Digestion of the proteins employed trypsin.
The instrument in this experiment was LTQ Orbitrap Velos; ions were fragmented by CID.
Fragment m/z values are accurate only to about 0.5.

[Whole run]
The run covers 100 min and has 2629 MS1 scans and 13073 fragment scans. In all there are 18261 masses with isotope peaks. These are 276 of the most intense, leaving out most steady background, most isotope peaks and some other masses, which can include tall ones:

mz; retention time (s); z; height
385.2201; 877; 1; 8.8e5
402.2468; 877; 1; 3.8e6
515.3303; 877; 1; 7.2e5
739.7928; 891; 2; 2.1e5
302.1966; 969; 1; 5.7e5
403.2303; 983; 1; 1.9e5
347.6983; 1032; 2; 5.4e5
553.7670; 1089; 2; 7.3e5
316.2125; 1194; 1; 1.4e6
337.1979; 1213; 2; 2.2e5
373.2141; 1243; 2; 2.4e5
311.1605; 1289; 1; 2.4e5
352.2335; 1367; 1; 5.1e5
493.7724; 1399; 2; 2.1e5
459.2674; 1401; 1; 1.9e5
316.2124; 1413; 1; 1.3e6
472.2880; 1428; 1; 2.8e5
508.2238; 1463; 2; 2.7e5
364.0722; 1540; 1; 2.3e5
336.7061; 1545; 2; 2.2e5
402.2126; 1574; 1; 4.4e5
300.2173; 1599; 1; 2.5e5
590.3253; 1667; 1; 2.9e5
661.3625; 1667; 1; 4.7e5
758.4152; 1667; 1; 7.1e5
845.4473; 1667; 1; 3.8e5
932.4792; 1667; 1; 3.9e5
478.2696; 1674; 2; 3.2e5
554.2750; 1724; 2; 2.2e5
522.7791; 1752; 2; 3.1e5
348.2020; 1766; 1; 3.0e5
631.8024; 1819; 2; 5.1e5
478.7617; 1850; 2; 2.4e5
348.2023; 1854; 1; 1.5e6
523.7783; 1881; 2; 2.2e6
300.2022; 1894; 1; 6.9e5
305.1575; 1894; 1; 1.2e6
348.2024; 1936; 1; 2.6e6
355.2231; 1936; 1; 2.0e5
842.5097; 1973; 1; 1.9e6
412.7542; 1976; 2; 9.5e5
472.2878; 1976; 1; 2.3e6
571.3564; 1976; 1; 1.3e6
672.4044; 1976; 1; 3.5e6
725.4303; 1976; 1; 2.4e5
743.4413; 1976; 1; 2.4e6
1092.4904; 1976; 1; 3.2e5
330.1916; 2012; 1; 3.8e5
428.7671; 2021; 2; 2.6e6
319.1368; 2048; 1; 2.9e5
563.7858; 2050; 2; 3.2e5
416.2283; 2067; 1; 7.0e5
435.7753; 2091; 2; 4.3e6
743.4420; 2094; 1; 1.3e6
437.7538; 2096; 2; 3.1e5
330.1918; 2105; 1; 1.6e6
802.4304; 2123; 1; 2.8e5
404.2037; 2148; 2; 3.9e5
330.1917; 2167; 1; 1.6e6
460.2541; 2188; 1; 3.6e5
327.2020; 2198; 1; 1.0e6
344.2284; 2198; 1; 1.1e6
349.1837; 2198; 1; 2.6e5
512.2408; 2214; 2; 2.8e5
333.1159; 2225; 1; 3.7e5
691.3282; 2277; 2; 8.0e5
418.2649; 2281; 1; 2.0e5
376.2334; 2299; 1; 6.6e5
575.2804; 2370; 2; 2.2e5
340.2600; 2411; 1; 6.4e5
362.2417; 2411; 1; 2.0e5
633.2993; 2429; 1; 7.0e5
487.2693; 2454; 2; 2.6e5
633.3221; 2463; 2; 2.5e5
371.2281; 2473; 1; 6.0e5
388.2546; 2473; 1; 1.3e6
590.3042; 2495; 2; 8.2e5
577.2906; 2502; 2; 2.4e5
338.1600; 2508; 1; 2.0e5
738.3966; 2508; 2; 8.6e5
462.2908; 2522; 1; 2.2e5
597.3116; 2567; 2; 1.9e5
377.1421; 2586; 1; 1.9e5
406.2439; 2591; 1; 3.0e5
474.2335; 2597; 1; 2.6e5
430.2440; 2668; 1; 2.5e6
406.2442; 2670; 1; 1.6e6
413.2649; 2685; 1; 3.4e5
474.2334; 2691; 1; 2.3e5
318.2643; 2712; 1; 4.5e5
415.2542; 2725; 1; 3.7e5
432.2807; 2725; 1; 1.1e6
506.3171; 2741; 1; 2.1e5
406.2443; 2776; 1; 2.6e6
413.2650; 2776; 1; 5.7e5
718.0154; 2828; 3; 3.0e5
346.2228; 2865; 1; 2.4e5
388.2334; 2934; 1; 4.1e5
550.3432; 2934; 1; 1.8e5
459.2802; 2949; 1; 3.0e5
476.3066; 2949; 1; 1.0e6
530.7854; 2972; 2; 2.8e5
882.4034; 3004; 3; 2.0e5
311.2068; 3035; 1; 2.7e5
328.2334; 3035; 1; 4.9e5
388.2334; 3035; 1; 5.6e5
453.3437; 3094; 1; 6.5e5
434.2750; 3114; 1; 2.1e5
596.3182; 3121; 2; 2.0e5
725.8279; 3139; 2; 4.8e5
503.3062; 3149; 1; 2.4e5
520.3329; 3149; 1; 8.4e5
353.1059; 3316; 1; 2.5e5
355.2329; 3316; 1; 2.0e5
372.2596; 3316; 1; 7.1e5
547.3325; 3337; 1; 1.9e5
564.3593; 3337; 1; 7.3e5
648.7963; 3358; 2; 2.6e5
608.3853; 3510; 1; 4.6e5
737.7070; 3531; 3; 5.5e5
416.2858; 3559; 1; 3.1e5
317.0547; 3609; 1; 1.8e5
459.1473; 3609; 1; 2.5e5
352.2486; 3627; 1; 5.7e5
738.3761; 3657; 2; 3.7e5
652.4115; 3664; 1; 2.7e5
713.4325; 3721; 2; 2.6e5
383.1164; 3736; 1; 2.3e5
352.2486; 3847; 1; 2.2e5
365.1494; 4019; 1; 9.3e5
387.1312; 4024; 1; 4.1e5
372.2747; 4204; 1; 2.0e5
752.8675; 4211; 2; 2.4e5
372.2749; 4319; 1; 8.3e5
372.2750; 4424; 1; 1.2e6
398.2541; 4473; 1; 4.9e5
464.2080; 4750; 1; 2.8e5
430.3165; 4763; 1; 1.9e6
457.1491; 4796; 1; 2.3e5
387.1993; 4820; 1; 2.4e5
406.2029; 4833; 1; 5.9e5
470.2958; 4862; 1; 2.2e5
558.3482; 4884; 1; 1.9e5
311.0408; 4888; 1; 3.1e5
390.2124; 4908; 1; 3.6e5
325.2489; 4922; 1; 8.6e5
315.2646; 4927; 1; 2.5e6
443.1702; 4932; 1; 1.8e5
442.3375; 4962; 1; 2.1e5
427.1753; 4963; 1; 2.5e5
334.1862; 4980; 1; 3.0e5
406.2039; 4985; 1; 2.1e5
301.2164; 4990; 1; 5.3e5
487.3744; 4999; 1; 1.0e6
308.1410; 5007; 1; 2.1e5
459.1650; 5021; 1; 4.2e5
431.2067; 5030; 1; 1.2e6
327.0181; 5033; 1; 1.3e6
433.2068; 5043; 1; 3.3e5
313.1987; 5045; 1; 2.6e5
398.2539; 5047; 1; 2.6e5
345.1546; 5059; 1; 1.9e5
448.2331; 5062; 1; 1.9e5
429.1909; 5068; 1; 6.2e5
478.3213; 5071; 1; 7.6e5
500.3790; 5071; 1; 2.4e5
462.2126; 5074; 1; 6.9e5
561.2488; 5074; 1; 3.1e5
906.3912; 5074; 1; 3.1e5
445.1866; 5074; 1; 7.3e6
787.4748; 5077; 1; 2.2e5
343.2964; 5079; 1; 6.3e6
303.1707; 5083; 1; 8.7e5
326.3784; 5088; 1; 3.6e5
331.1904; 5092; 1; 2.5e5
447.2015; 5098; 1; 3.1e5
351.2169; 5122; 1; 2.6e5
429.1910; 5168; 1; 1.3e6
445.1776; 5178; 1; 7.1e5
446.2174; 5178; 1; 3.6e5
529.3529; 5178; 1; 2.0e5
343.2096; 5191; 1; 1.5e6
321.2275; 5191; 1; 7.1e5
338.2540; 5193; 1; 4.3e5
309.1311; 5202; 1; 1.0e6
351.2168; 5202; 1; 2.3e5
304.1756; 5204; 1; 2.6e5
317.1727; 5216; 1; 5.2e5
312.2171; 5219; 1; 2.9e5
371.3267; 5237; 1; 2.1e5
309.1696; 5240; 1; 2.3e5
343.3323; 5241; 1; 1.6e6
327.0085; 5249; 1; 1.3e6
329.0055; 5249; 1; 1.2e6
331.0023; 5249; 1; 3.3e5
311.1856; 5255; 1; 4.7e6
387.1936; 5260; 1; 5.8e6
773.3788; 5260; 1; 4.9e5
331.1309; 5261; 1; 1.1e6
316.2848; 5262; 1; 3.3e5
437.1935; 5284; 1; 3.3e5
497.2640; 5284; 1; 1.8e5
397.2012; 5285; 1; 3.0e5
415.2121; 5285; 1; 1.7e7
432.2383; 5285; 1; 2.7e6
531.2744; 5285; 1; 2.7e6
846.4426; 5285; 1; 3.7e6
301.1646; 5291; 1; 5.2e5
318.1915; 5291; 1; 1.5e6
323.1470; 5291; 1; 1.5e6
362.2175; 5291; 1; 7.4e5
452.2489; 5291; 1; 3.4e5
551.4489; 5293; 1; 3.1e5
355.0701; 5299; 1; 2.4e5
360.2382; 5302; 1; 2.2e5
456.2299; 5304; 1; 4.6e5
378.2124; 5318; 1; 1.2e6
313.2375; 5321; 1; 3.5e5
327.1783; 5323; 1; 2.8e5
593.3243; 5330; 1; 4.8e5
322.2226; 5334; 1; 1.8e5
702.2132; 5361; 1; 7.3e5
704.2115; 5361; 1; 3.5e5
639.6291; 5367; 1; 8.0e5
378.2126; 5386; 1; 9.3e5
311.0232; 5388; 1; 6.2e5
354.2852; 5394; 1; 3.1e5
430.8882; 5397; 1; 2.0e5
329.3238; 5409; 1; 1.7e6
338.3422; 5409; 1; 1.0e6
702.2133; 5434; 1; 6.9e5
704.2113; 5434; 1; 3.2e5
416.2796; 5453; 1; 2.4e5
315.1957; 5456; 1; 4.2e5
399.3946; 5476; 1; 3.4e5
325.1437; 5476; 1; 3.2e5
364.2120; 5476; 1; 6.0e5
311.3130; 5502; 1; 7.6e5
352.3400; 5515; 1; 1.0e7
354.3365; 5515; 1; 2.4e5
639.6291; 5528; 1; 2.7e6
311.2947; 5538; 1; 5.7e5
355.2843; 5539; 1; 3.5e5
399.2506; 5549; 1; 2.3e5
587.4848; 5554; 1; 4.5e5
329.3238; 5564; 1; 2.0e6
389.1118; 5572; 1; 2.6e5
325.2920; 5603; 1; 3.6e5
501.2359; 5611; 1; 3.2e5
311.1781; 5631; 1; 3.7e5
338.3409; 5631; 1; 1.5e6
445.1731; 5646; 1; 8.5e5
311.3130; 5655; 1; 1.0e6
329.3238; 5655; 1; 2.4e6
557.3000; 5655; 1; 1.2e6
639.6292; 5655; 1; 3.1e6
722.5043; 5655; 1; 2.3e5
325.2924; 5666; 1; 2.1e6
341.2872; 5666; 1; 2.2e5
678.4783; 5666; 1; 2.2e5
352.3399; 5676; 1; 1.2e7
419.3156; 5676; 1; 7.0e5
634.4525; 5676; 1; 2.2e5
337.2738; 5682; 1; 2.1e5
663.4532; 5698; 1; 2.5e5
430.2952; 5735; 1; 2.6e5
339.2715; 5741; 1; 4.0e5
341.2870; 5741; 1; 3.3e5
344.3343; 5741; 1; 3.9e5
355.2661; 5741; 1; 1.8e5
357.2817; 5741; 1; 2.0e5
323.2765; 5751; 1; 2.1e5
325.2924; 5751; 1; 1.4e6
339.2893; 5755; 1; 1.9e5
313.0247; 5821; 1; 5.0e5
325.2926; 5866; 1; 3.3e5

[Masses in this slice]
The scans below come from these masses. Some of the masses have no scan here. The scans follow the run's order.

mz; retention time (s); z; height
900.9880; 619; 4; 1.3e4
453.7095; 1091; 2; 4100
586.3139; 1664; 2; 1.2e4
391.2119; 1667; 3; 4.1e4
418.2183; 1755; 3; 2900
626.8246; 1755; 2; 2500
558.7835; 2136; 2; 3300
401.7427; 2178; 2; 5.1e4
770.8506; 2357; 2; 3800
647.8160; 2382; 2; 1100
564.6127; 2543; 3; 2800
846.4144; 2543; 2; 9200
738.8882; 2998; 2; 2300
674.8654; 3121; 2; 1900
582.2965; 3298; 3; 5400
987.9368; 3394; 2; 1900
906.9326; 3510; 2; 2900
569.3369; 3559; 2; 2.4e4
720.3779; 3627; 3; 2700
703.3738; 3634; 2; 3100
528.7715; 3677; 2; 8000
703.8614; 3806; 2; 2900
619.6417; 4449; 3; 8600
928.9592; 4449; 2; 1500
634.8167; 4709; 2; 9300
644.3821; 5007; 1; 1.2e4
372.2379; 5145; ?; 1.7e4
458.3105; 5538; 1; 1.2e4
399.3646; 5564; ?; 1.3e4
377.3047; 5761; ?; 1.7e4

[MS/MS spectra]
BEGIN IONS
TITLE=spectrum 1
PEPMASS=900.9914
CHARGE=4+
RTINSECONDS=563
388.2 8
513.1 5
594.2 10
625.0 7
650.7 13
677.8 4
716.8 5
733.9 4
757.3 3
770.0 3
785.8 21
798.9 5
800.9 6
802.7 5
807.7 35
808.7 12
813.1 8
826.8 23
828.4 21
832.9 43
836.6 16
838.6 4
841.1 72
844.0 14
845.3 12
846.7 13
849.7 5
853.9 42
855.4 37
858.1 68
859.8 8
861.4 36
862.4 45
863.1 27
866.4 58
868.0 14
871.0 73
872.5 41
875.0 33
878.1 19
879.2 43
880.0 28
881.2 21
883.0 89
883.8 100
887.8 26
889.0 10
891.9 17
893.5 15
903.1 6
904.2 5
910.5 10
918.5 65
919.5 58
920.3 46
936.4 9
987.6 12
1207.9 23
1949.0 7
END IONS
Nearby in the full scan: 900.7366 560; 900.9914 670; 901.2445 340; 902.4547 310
Labelled peaks: nothing assigned
Peptide candidates: no peptide assigned

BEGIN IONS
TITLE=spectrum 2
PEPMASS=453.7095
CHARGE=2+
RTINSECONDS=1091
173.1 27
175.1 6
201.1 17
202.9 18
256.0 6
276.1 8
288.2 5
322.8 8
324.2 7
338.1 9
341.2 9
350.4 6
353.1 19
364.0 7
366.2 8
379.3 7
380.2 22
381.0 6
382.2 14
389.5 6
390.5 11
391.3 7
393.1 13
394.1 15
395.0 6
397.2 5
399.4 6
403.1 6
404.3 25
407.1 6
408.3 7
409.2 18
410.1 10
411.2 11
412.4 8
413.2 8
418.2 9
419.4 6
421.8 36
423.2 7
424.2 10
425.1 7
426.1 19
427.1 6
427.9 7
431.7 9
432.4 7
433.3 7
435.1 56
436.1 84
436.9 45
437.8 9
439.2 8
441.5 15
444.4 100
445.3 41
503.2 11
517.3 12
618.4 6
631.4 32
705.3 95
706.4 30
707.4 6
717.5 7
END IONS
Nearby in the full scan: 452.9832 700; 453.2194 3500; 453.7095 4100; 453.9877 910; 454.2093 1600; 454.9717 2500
Labelled peaks: 175.1 y1; 404.3 y3; 517.3 y4; 631.4 y5; 380.2 y6 2+; 276.1 b2; 503.2 b4; 444.4 p-H2O 2+
Peptide candidates:
1. M(ox)QNLNDR - possible

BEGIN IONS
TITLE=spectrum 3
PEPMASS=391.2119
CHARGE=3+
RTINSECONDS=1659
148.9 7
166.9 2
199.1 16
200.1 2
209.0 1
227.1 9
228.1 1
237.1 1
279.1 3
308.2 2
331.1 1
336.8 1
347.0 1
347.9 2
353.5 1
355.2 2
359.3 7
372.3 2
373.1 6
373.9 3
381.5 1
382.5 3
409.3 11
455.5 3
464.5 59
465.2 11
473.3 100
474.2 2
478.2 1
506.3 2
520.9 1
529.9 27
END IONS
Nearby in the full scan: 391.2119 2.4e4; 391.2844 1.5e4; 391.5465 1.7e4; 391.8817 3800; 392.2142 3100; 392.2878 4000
Labelled peaks: 409.3 y7 2+; 473.3 y8 2+; 529.9 y9 2+; 227.1 b2; 279.1 b5 2+; 464.5 y8-H2O 2+; 199.1 a2
Peptide candidates:
1. IIQSDHGFVR - confident

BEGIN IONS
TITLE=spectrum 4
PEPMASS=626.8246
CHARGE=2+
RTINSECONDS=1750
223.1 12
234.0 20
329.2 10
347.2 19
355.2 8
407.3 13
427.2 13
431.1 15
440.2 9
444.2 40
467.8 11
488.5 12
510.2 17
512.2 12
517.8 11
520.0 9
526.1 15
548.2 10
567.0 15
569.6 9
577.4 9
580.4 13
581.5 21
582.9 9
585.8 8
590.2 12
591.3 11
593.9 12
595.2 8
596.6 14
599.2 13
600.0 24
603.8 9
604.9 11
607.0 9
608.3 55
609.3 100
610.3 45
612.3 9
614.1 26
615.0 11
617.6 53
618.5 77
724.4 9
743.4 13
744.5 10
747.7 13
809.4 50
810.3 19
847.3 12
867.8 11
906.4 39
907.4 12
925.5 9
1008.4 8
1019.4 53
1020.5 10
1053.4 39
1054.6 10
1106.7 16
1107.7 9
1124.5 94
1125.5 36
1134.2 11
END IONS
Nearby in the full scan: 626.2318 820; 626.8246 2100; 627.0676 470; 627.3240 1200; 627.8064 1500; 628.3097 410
Labelled peaks: 234.0 y2; 347.2 y3; 510.2 y4; 809.4 y7; 1053.4 y9; 1124.5 y10; 329.2 b3; 444.2 b4; 743.4 b7; 906.4 b8; 1019.4 b9; 427.2 b4-NH3; 617.6 p-H2O 2+; 810.3 y7 isotope; 1020.5 b9 isotope; 1125.5 y10 isotope
Peptide candidates:
1. KAEDGELYISK - confident

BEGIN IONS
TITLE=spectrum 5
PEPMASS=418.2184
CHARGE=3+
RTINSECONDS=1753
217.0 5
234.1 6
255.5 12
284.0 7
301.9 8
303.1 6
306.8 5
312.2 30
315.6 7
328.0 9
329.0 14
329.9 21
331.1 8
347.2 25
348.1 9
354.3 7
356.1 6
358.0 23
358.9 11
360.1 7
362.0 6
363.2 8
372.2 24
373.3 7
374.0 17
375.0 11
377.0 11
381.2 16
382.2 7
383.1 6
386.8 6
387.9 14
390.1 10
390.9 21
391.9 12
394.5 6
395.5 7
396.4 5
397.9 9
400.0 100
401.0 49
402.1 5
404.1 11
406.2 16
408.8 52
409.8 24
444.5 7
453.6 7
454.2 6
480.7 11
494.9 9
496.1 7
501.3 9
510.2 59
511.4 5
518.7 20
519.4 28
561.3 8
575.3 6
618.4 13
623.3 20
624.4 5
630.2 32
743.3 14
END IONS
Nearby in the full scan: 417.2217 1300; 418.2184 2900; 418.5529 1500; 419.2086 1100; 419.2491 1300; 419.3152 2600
The same neutral mass as scan 4, in a different charge state and at about the same time. Recurring here: that scan's b7, y2, y3 and y4.
Labelled peaks: 234.1 y2; 347.2 y3; 510.2 y4; 623.3 y5; 312.2 y5 2+; 377.0 y6 2+; 630.2 b6; 315.6 b6 2+; 743.3 b7; 372.2 b7 2+; 217.0 y2-NH3; 363.2 b7-H2O 2+; 501.3 b5 or b9-H2O 2+; 511.4 y4 isotope; 624.4 y5 isotope
Peptide candidates:
1. KAEDGELYISK - confident

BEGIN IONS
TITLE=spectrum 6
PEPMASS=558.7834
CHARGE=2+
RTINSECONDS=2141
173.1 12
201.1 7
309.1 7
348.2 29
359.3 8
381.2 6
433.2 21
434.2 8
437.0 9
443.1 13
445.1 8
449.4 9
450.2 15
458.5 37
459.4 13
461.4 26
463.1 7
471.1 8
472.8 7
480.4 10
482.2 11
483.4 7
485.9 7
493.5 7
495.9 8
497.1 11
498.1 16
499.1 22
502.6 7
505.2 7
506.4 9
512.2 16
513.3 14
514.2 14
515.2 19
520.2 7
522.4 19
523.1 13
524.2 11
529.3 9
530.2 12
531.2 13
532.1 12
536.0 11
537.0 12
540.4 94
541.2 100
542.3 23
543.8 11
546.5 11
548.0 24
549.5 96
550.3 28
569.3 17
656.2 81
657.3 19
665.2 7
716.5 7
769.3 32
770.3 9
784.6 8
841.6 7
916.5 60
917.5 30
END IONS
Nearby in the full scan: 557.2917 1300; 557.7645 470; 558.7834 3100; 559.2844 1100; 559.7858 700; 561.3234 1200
Labelled peaks: 381.2 y3; 482.2 y4; 569.3 y5; 656.2 y6; 769.3 y7; 916.5 y8; 458.5 y8 2+; 201.1 b2; 348.2 b3; 461.4 b4; 173.1 a2; 433.2 a4; 520.2 a5; 549.5 p-H2O 2+; 657.3 y6 isotope; 770.3 y7 isotope; 917.5 y8 isotope
Peptide candidates:
1. SIFISSTM(ox)SK - confident

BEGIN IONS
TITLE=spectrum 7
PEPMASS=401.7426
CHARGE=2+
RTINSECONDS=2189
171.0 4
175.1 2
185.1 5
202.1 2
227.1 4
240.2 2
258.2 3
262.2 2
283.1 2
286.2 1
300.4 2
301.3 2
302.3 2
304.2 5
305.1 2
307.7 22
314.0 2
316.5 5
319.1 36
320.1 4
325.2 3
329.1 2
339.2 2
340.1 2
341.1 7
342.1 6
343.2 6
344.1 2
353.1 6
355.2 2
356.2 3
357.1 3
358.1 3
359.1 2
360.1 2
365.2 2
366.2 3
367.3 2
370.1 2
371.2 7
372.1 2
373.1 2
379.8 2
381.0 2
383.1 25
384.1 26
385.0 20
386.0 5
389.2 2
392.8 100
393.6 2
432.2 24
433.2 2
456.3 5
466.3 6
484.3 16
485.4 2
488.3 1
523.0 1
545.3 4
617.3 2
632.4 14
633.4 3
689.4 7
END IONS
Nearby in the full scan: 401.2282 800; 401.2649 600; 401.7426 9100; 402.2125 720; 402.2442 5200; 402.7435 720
Labelled peaks: 262.2 y2; 319.1 y3; 432.2 y4; 545.3 y5; 258.2 b2; 371.2 b3; 484.3 b4; 353.1 b3-H2O; 466.3 b4-H2O; 343.2 a3; 456.3 a4; 392.8 p-H2O 2+; 372.1 b3 isotope; 433.2 y4 isotope; 485.4 b4 isotope
Peptide candidates:
1. EKLLGSR - possible
2. ASVLLGSR - unlikely

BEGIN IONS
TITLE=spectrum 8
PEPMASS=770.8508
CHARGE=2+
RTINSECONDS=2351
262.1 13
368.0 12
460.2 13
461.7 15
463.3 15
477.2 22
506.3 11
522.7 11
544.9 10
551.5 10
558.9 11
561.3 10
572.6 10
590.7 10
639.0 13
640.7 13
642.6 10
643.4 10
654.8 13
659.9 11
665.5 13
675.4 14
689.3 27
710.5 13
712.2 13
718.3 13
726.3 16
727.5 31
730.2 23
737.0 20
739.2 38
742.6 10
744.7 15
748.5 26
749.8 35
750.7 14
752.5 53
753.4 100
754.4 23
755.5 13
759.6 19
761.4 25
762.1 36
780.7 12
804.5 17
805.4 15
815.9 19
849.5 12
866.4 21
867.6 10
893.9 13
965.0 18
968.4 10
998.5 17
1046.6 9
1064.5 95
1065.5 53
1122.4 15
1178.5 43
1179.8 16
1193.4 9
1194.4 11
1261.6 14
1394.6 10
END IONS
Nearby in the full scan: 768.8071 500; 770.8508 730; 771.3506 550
Labelled peaks: 561.3 y5; 675.4 y6; 804.5 y7; 1064.5 y9; 1178.5 y10; 262.1 b2; 477.2 b4; 866.4 b7; 1194.4 b10; 1394.6 b12; 1046.6 y9-H2O; 1261.6 y11-H2O; 460.2 b4-NH3; 762.1 p-H2O 2+; 867.6 b7 isotope; 1065.5 y9 isotope
Peptide candidates:
1. M(ox)NTNPYENVDLSK - confident

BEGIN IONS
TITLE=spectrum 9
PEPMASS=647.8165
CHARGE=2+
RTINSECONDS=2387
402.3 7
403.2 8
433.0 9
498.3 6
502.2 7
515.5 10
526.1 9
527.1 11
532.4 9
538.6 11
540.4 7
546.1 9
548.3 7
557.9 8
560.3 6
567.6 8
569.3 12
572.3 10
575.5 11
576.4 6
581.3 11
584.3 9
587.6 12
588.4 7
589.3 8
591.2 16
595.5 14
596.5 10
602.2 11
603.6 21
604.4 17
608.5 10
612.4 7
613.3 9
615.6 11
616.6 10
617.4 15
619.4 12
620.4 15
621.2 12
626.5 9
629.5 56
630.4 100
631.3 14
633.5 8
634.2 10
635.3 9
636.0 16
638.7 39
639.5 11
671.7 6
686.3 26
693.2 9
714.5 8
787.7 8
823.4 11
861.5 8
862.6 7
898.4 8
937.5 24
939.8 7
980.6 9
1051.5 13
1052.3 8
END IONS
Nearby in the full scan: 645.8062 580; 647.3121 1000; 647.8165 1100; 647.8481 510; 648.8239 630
Labelled peaks: nothing assigned
Peptide candidates: no peptide assigned

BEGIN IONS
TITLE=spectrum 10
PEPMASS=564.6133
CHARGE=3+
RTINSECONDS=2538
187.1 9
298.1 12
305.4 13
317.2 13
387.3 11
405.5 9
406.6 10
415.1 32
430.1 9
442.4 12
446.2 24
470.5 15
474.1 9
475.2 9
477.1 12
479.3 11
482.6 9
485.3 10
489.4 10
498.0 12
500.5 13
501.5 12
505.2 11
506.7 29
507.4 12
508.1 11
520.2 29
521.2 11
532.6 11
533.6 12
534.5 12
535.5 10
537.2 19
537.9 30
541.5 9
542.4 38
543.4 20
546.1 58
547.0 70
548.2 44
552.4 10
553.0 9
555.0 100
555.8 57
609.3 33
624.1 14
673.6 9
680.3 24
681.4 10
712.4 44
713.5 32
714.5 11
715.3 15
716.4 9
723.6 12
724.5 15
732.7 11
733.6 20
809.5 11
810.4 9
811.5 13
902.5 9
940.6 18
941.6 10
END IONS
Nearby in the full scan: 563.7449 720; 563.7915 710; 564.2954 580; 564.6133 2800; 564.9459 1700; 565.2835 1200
Labelled peaks: 317.2 y3; 446.2 y4; 609.3 y5; 305.4 y5 2+; 680.3 y6; 809.5 y7; 489.4 y9 2+; 547.0 y10 2+; 733.6 y14 2+; 298.1 b3; 715.3 b7; 406.6 b8 2+; 442.4 b9 2+; 506.7 b10 2+; 542.4 b11 2+; 624.1 b12 2+; 681.4 y6 isotope
Peptide candidates:
1. IIATSNDPAEAYEAAR - confident

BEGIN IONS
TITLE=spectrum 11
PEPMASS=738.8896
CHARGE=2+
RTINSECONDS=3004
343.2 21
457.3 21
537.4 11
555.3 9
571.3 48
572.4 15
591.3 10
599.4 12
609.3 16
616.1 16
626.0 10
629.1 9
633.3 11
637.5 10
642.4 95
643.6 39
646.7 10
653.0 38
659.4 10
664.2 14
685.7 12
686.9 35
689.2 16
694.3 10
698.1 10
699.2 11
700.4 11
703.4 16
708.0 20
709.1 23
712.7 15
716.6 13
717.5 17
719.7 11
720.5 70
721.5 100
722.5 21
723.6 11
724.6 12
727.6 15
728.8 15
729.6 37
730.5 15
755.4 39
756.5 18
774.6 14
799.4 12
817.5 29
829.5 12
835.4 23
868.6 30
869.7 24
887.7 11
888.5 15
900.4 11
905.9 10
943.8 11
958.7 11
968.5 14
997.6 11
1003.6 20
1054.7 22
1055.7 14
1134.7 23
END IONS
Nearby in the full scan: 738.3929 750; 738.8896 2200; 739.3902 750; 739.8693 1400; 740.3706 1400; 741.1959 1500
Labelled peaks: 343.2 y3; 457.3 y4; 571.3 y5; 642.4 y6; 755.4 y7; 868.6 y8; 997.6 y9; 1054.7 y10; 653.0 y12 2+; 703.4 y13 2+; 609.3 b6; 835.4 b8; 1134.7 b11; 591.3 b6-H2O; 817.5 b8-H2O; 888.5 b9-H2O; 729.6 p-H2O 2+; 572.4 y5 isotope; 643.6 y6 isotope; 756.5 y7 isotope; 1055.7 y10 isotope
Peptide candidates:
1. ATSYGELLANNPVK - confident

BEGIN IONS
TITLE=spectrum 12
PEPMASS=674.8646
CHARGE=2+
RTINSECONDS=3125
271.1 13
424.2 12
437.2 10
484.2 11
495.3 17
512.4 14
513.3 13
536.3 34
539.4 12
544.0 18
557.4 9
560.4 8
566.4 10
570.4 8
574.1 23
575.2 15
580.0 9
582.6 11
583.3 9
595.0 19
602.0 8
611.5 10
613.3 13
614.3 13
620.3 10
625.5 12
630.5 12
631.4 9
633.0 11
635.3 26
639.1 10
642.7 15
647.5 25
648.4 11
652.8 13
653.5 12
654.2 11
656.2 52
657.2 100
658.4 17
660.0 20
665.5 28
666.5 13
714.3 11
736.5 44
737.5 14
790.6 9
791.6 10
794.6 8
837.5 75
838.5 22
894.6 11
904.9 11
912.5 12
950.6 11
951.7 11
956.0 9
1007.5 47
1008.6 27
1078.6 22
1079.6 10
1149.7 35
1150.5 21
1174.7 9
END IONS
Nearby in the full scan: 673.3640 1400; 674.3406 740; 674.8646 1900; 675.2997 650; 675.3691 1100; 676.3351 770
Labelled peaks: 437.2 y3; 536.3 y4; 635.3 y5; 950.6 y8; 1007.5 y9; 1078.6 y10; 1149.7 y11; 271.1 b3; 714.3 b8; 912.5 b10; 1174.7 b12; 1008.6 y9 isotope; 1079.6 y10 isotope; 1150.5 y11 isotope
Peptide candidates:
1. AKAAGVESVVFDR - confident

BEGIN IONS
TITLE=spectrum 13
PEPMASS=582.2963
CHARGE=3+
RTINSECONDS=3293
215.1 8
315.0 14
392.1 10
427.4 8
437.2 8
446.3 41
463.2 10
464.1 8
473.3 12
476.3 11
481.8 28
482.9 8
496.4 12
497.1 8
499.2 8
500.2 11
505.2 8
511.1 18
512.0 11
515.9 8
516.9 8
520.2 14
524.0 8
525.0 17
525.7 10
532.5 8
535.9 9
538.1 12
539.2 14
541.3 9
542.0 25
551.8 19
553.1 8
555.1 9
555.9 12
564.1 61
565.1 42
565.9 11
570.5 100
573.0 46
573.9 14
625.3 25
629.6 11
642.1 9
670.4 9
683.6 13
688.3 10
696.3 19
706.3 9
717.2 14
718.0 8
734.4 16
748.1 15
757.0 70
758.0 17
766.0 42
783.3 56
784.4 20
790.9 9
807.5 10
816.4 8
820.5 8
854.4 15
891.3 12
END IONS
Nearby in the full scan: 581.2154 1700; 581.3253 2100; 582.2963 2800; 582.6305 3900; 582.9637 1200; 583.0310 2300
Labelled peaks: 496.4 y4; 625.3 y5; 696.3 y6; 783.3 y7; 854.4 y8; 520.2 y10 2+; 642.1 y13 2+; 766.0 y15 2+; 816.4 y16 2+; 215.1 b2; 706.3 b7; 820.5 b8; 891.3 b9; 446.3 b9 2+; 481.8 b10 2+; 757.0 y15-H2O 2+; 688.3 b7-H2O; 437.2 b9-H2O 2+; 463.2 b4 or y9 2+; 784.4 y7 isotope
Peptide candidates:
1. ITFTSGVNAASAEFTTK - confident

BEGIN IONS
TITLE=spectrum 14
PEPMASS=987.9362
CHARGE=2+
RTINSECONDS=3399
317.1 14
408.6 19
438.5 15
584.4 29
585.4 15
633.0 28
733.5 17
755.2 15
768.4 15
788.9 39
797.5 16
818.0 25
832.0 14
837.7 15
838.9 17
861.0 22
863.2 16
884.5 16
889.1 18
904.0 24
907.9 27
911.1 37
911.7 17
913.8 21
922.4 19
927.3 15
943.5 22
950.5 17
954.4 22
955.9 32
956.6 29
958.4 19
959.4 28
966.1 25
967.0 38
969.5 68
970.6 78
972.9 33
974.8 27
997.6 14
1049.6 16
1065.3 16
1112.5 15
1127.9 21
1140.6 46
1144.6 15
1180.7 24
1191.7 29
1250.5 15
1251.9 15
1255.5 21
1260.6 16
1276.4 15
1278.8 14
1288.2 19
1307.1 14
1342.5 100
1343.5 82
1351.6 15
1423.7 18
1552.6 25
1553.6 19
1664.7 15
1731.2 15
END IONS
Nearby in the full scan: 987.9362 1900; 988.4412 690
Labelled peaks: 797.5 y6; 1140.6 y9; 1255.5 y10; 1342.5 y11; 950.5 b8; 1065.3 b9; 1552.6 b13; 1664.7 b14-NH3; 633.0 b5 or y5-NH3; 1343.5 y11 isotope; 1553.6 b13 isotope
Peptide candidates:
1. YIENISDDDIM(ox)NLEM(ox)K - probable

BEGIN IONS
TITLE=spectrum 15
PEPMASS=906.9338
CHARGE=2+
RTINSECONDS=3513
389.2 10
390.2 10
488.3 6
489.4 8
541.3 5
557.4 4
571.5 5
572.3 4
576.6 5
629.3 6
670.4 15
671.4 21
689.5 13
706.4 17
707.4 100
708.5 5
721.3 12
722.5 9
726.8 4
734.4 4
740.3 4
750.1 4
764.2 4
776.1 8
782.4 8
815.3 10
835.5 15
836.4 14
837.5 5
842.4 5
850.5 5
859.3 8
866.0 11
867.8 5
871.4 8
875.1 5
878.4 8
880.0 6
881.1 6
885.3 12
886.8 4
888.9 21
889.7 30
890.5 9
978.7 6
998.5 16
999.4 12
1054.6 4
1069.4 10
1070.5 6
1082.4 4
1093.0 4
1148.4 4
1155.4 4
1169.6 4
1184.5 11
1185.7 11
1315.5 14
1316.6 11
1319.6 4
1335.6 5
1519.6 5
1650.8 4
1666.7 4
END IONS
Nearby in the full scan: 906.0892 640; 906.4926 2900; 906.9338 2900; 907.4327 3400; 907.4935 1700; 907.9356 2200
Labelled peaks: 721.3 y7; 835.5 y8; 998.5 y9; 1069.4 y10; 1184.5 y11; 1315.5 y12; 850.5 y16 2+; 629.3 b6; 815.3 b8; 1519.6 b15; 1666.7 b16; 999.4 y9 isotope; 1070.5 y10 isotope; 1316.6 y12 isotope
Peptide candidates:
1. LAAEIMDAYNNQGGAFK - confident

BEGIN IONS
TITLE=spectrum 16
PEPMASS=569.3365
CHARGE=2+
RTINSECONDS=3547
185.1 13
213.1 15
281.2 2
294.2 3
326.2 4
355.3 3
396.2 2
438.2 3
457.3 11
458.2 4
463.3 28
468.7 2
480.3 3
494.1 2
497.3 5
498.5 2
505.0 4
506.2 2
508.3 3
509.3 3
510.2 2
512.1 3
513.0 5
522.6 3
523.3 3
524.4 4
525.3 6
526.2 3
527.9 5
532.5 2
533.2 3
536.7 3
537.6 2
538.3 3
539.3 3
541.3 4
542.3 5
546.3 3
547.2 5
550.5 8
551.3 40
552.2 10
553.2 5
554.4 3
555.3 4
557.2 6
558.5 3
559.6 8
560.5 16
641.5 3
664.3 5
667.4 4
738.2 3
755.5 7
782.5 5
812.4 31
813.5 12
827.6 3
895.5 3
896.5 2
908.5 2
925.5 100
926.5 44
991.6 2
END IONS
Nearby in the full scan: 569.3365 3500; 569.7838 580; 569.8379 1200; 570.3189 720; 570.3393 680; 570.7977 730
Labelled peaks: 294.2 y2; 457.3 y3; 755.5 y6; 812.4 y7; 925.5 y8; 463.3 y8 2+; 213.1 b2; 326.2 b3; 497.3 b5; 991.6 b9; 908.5 y8-NH3; 480.3 b5-NH3; 551.3 b6-NH3; 664.3 b7-NH3; 827.6 b8-NH3; 185.1 a2; 355.3 a4; 560.5 p-H2O 2+; 458.2 y3 isotope; 552.2 b6-NH3 isotope; 813.5 y7 isotope; 926.5 y8 isotope
Peptide candidates:
1. LVLGNALYFK - confident

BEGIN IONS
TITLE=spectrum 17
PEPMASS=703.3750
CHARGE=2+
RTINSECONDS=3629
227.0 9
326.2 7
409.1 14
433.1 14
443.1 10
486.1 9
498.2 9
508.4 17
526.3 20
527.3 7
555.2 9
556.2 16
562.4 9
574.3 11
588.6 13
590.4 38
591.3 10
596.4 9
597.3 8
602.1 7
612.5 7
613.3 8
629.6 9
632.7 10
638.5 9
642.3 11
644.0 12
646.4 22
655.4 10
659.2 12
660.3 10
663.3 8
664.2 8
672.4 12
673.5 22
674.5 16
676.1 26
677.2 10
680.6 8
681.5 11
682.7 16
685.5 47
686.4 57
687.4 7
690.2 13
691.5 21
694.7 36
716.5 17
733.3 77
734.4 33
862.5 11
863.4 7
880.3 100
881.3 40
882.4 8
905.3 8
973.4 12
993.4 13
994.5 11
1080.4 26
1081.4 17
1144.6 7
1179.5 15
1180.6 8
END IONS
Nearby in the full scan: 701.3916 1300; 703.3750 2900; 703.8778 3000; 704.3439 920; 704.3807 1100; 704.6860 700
Labelled peaks: 433.1 y4; 733.3 y7; 880.3 y8; 993.4 y9; 1080.4 y10; 1179.5 y11; 590.4 y11 2+; 227.0 b2; 326.2 b3; 526.3 b5; 673.5 b6; 973.4 b9; 1144.6 b11; 659.2 y6-NH3; 508.4 b5-H2O; 655.4 b6-H2O; 498.2 a5; 694.7 p-H2O 2+; 527.3 b5 isotope; 734.4 y7 isotope; 881.3 y8 isotope; 1081.4 y10 isotope; 1180.6 y11 isotope
Peptide candidates:
1. ILVSLFGNEGNSR - confident

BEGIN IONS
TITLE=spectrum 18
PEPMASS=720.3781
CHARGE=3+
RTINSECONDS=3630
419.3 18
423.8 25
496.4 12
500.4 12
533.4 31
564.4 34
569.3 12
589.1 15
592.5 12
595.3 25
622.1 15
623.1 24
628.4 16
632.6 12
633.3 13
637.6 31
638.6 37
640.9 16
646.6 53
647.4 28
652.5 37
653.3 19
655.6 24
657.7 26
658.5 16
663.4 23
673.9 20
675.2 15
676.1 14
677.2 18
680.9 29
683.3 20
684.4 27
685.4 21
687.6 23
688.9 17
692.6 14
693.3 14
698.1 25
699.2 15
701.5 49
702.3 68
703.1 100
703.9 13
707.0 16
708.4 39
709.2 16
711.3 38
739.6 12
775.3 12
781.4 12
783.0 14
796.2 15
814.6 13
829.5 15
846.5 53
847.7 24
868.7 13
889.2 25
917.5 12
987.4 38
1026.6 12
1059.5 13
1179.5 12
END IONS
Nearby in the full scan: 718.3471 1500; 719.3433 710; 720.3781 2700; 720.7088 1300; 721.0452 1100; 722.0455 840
Labelled peaks: 419.3 y4; 533.4 y5; 646.6 y6; 846.5 y8; 1059.5 y10; 675.2 y13 2+; 796.2 y15 2+; 889.2 y17 2+; 987.4 y19 2+; 569.3 b6; 657.7 b13 2+; 628.4 y6-H2O; 829.5 y8-NH3; 847.7 y8 isotope
Peptide candidates:
1. VSPVDAELTTSNVSLLNSQGK - confident

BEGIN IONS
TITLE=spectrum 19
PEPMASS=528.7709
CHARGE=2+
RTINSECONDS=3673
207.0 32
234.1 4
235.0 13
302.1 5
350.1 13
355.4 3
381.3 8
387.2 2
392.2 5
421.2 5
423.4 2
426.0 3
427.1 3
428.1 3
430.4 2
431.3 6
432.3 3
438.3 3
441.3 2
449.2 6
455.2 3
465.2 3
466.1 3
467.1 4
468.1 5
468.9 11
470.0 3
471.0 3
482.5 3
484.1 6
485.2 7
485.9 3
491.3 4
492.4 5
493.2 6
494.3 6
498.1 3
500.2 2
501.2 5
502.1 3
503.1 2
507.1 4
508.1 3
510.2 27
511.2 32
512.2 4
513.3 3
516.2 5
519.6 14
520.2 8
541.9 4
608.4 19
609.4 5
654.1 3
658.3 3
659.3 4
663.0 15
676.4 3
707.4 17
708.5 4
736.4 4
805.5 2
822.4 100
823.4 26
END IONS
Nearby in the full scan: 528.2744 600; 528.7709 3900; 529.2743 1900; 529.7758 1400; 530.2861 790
Labelled peaks: 234.1 y2; 381.3 y3; 494.3 y4; 608.4 y5; 707.4 y6; 822.4 y7; 235.0 b2; 350.1 b3; 449.2 b4; 676.4 b6; 823.4 b7; 431.3 b4-H2O; 658.3 b6-H2O; 659.3 b6-NH3; 207.0 a2; 519.6 p-H2O 2+; 609.4 y5 isotope; 708.5 y6 isotope
Peptide candidates:
1. SFDVNLFSK - confident

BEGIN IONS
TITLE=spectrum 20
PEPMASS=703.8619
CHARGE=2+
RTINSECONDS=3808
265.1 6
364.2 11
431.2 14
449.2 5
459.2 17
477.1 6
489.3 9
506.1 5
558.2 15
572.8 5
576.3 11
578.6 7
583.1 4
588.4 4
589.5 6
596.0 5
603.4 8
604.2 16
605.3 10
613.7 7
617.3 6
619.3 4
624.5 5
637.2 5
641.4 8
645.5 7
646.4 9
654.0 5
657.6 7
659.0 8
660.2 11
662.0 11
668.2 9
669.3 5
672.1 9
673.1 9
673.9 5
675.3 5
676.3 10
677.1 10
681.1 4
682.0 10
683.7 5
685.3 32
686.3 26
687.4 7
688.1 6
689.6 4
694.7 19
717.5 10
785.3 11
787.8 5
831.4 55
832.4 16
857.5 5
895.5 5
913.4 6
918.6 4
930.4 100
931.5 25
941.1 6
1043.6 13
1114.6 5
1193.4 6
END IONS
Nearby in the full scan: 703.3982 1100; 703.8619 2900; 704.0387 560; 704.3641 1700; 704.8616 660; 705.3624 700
Labelled peaks: 489.3 y4; 604.2 y5; 717.5 y6; 831.4 y7; 930.4 y8; 1043.6 y9; 1114.6 y10; 364.2 b3; 477.1 b4; 576.3 b5; 918.6 b8; 913.4 y8-NH3; 459.2 b4-H2O; 265.1 a2; 449.2 a4; 558.2 b5-H2O or y10 2+; 694.7 p-H2O 2+; 832.4 y7 isotope; 931.5 y8 isotope
Peptide candidates:
1. EYAIVNLDDLNK - confident

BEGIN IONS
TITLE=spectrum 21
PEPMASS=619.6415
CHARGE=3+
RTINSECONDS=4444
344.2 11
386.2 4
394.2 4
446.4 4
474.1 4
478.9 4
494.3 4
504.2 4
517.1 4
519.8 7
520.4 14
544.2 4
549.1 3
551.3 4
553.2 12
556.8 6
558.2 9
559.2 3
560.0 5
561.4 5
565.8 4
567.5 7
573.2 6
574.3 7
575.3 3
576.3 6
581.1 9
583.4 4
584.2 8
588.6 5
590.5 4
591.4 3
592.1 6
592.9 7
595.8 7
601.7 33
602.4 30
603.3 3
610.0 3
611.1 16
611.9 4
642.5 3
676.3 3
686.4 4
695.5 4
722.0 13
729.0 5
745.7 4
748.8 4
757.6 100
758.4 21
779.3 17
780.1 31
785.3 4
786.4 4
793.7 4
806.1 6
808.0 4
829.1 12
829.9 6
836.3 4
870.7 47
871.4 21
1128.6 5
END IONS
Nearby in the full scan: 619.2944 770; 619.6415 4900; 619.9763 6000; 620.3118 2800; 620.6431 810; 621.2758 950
Labelled peaks: 344.2 y3; 601.7 y6; 573.2 b5; 785.3 b7; 1128.6 b10; 722.0 b13 2+; 757.6 b14 2+; 870.7 b16 2+; 581.1 b16 3+
Peptide candidates:
1. KDVDDLVDDIKDAAPEV - confident

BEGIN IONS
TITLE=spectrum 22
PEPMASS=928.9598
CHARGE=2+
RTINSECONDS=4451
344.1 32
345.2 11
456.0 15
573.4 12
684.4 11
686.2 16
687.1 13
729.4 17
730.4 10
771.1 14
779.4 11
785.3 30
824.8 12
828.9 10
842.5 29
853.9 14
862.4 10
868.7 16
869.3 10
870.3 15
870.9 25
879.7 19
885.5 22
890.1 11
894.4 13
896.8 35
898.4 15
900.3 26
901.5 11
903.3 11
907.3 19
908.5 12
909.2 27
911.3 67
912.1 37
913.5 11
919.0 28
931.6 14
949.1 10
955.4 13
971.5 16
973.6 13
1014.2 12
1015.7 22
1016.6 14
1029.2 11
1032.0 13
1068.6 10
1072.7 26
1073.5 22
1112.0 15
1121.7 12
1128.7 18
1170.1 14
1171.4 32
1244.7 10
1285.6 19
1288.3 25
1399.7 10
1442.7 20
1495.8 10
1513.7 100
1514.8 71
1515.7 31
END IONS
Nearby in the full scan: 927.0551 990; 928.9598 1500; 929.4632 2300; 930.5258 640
The same neutral mass as scan 21, at another charge and at about the same time. Recurring here: that scan's b5, b7, b10 and y3.
Labelled peaks: 344.1 y3; 729.4 y7; 842.5 y8; 1072.7 y10; 1171.4 y11; 1399.7 y13; 1514.8 y14; 573.4 b5; 686.2 b6; 785.3 b7; 900.3 b8; 1015.7 b9; 1128.7 b10; 1442.7 b13; 1513.7 b14; 1495.8 b14-H2O; 730.4 y7 isotope; 901.5 b8 isotope; 1016.6 b9 isotope; 1073.5 y10 isotope; 1515.7 y14 isotope
Peptide candidates:
1. KDVDDLVDDIKDAAPEV - confident

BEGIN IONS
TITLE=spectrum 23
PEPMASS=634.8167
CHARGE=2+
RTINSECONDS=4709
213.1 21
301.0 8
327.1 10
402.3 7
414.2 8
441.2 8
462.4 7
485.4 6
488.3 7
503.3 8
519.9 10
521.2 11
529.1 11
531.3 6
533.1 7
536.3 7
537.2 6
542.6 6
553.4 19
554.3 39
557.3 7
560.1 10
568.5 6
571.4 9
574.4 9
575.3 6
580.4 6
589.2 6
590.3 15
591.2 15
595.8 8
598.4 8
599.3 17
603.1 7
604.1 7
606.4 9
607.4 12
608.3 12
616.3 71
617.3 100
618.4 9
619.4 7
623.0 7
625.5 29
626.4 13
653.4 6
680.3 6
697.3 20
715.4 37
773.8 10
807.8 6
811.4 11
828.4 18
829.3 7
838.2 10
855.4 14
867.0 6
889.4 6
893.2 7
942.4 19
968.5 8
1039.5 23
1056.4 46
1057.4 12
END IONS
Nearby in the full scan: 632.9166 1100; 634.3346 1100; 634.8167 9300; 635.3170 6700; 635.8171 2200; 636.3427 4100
Labelled peaks: 213.1 y2; 327.1 y3; 441.2 y4; 554.3 y5; 653.4 y6; 855.4 y8; 968.5 y9; 301.0 b2; 414.2 b3; 529.1 b4; 616.3 b5; 715.4 b6; 828.4 b7; 942.4 b8; 1056.4 b9; 536.3 y5-H2O; 598.4 b5-H2O; 599.3 b5-NH3; 697.3 b6-H2O; 811.4 b7-NH3; 1039.5 b9-NH3; 829.3 b7 isotope; 1057.4 b9 isotope
Peptide candidates:
1. NWIDSVLNNPP - confident

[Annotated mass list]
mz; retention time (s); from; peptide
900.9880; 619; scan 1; unknown
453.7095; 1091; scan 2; M(ox)QNLNDR (only a guess)
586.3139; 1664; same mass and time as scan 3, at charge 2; IIQSDHGFVR
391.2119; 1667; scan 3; IIQSDHGFVR
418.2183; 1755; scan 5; KAEDGELYISK
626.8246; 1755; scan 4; KAEDGELYISK
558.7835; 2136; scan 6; SIFISSTM(ox)SK
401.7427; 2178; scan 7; EKLLGSR (uncertain)
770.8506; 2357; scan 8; M(ox)NTNPYENVDLSK
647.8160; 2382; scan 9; unknown
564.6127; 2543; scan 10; IIATSNDPAEAYEAAR
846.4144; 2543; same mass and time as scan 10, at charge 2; IIATSNDPAEAYEAAR
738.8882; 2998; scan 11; ATSYGELLANNPVK
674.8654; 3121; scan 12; AKAAGVESVVFDR
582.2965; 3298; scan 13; ITFTSGVNAASAEFTTK
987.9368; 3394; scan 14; YIENISDDDIM(ox)NLEM(ox)K
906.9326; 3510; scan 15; LAAEIMDAYNNQGGAFK
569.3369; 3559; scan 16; LVLGNALYFK
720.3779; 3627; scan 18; VSPVDAELTTSNVSLLNSQGK
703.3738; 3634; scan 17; ILVSLFGNEGNSR
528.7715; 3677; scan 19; SFDVNLFSK
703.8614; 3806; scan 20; EYAIVNLDDLNK
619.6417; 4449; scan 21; KDVDDLVDDIKDAAPEV
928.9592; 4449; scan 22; KDVDDLVDDIKDAAPEV
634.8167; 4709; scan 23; NWIDSVLNNPP
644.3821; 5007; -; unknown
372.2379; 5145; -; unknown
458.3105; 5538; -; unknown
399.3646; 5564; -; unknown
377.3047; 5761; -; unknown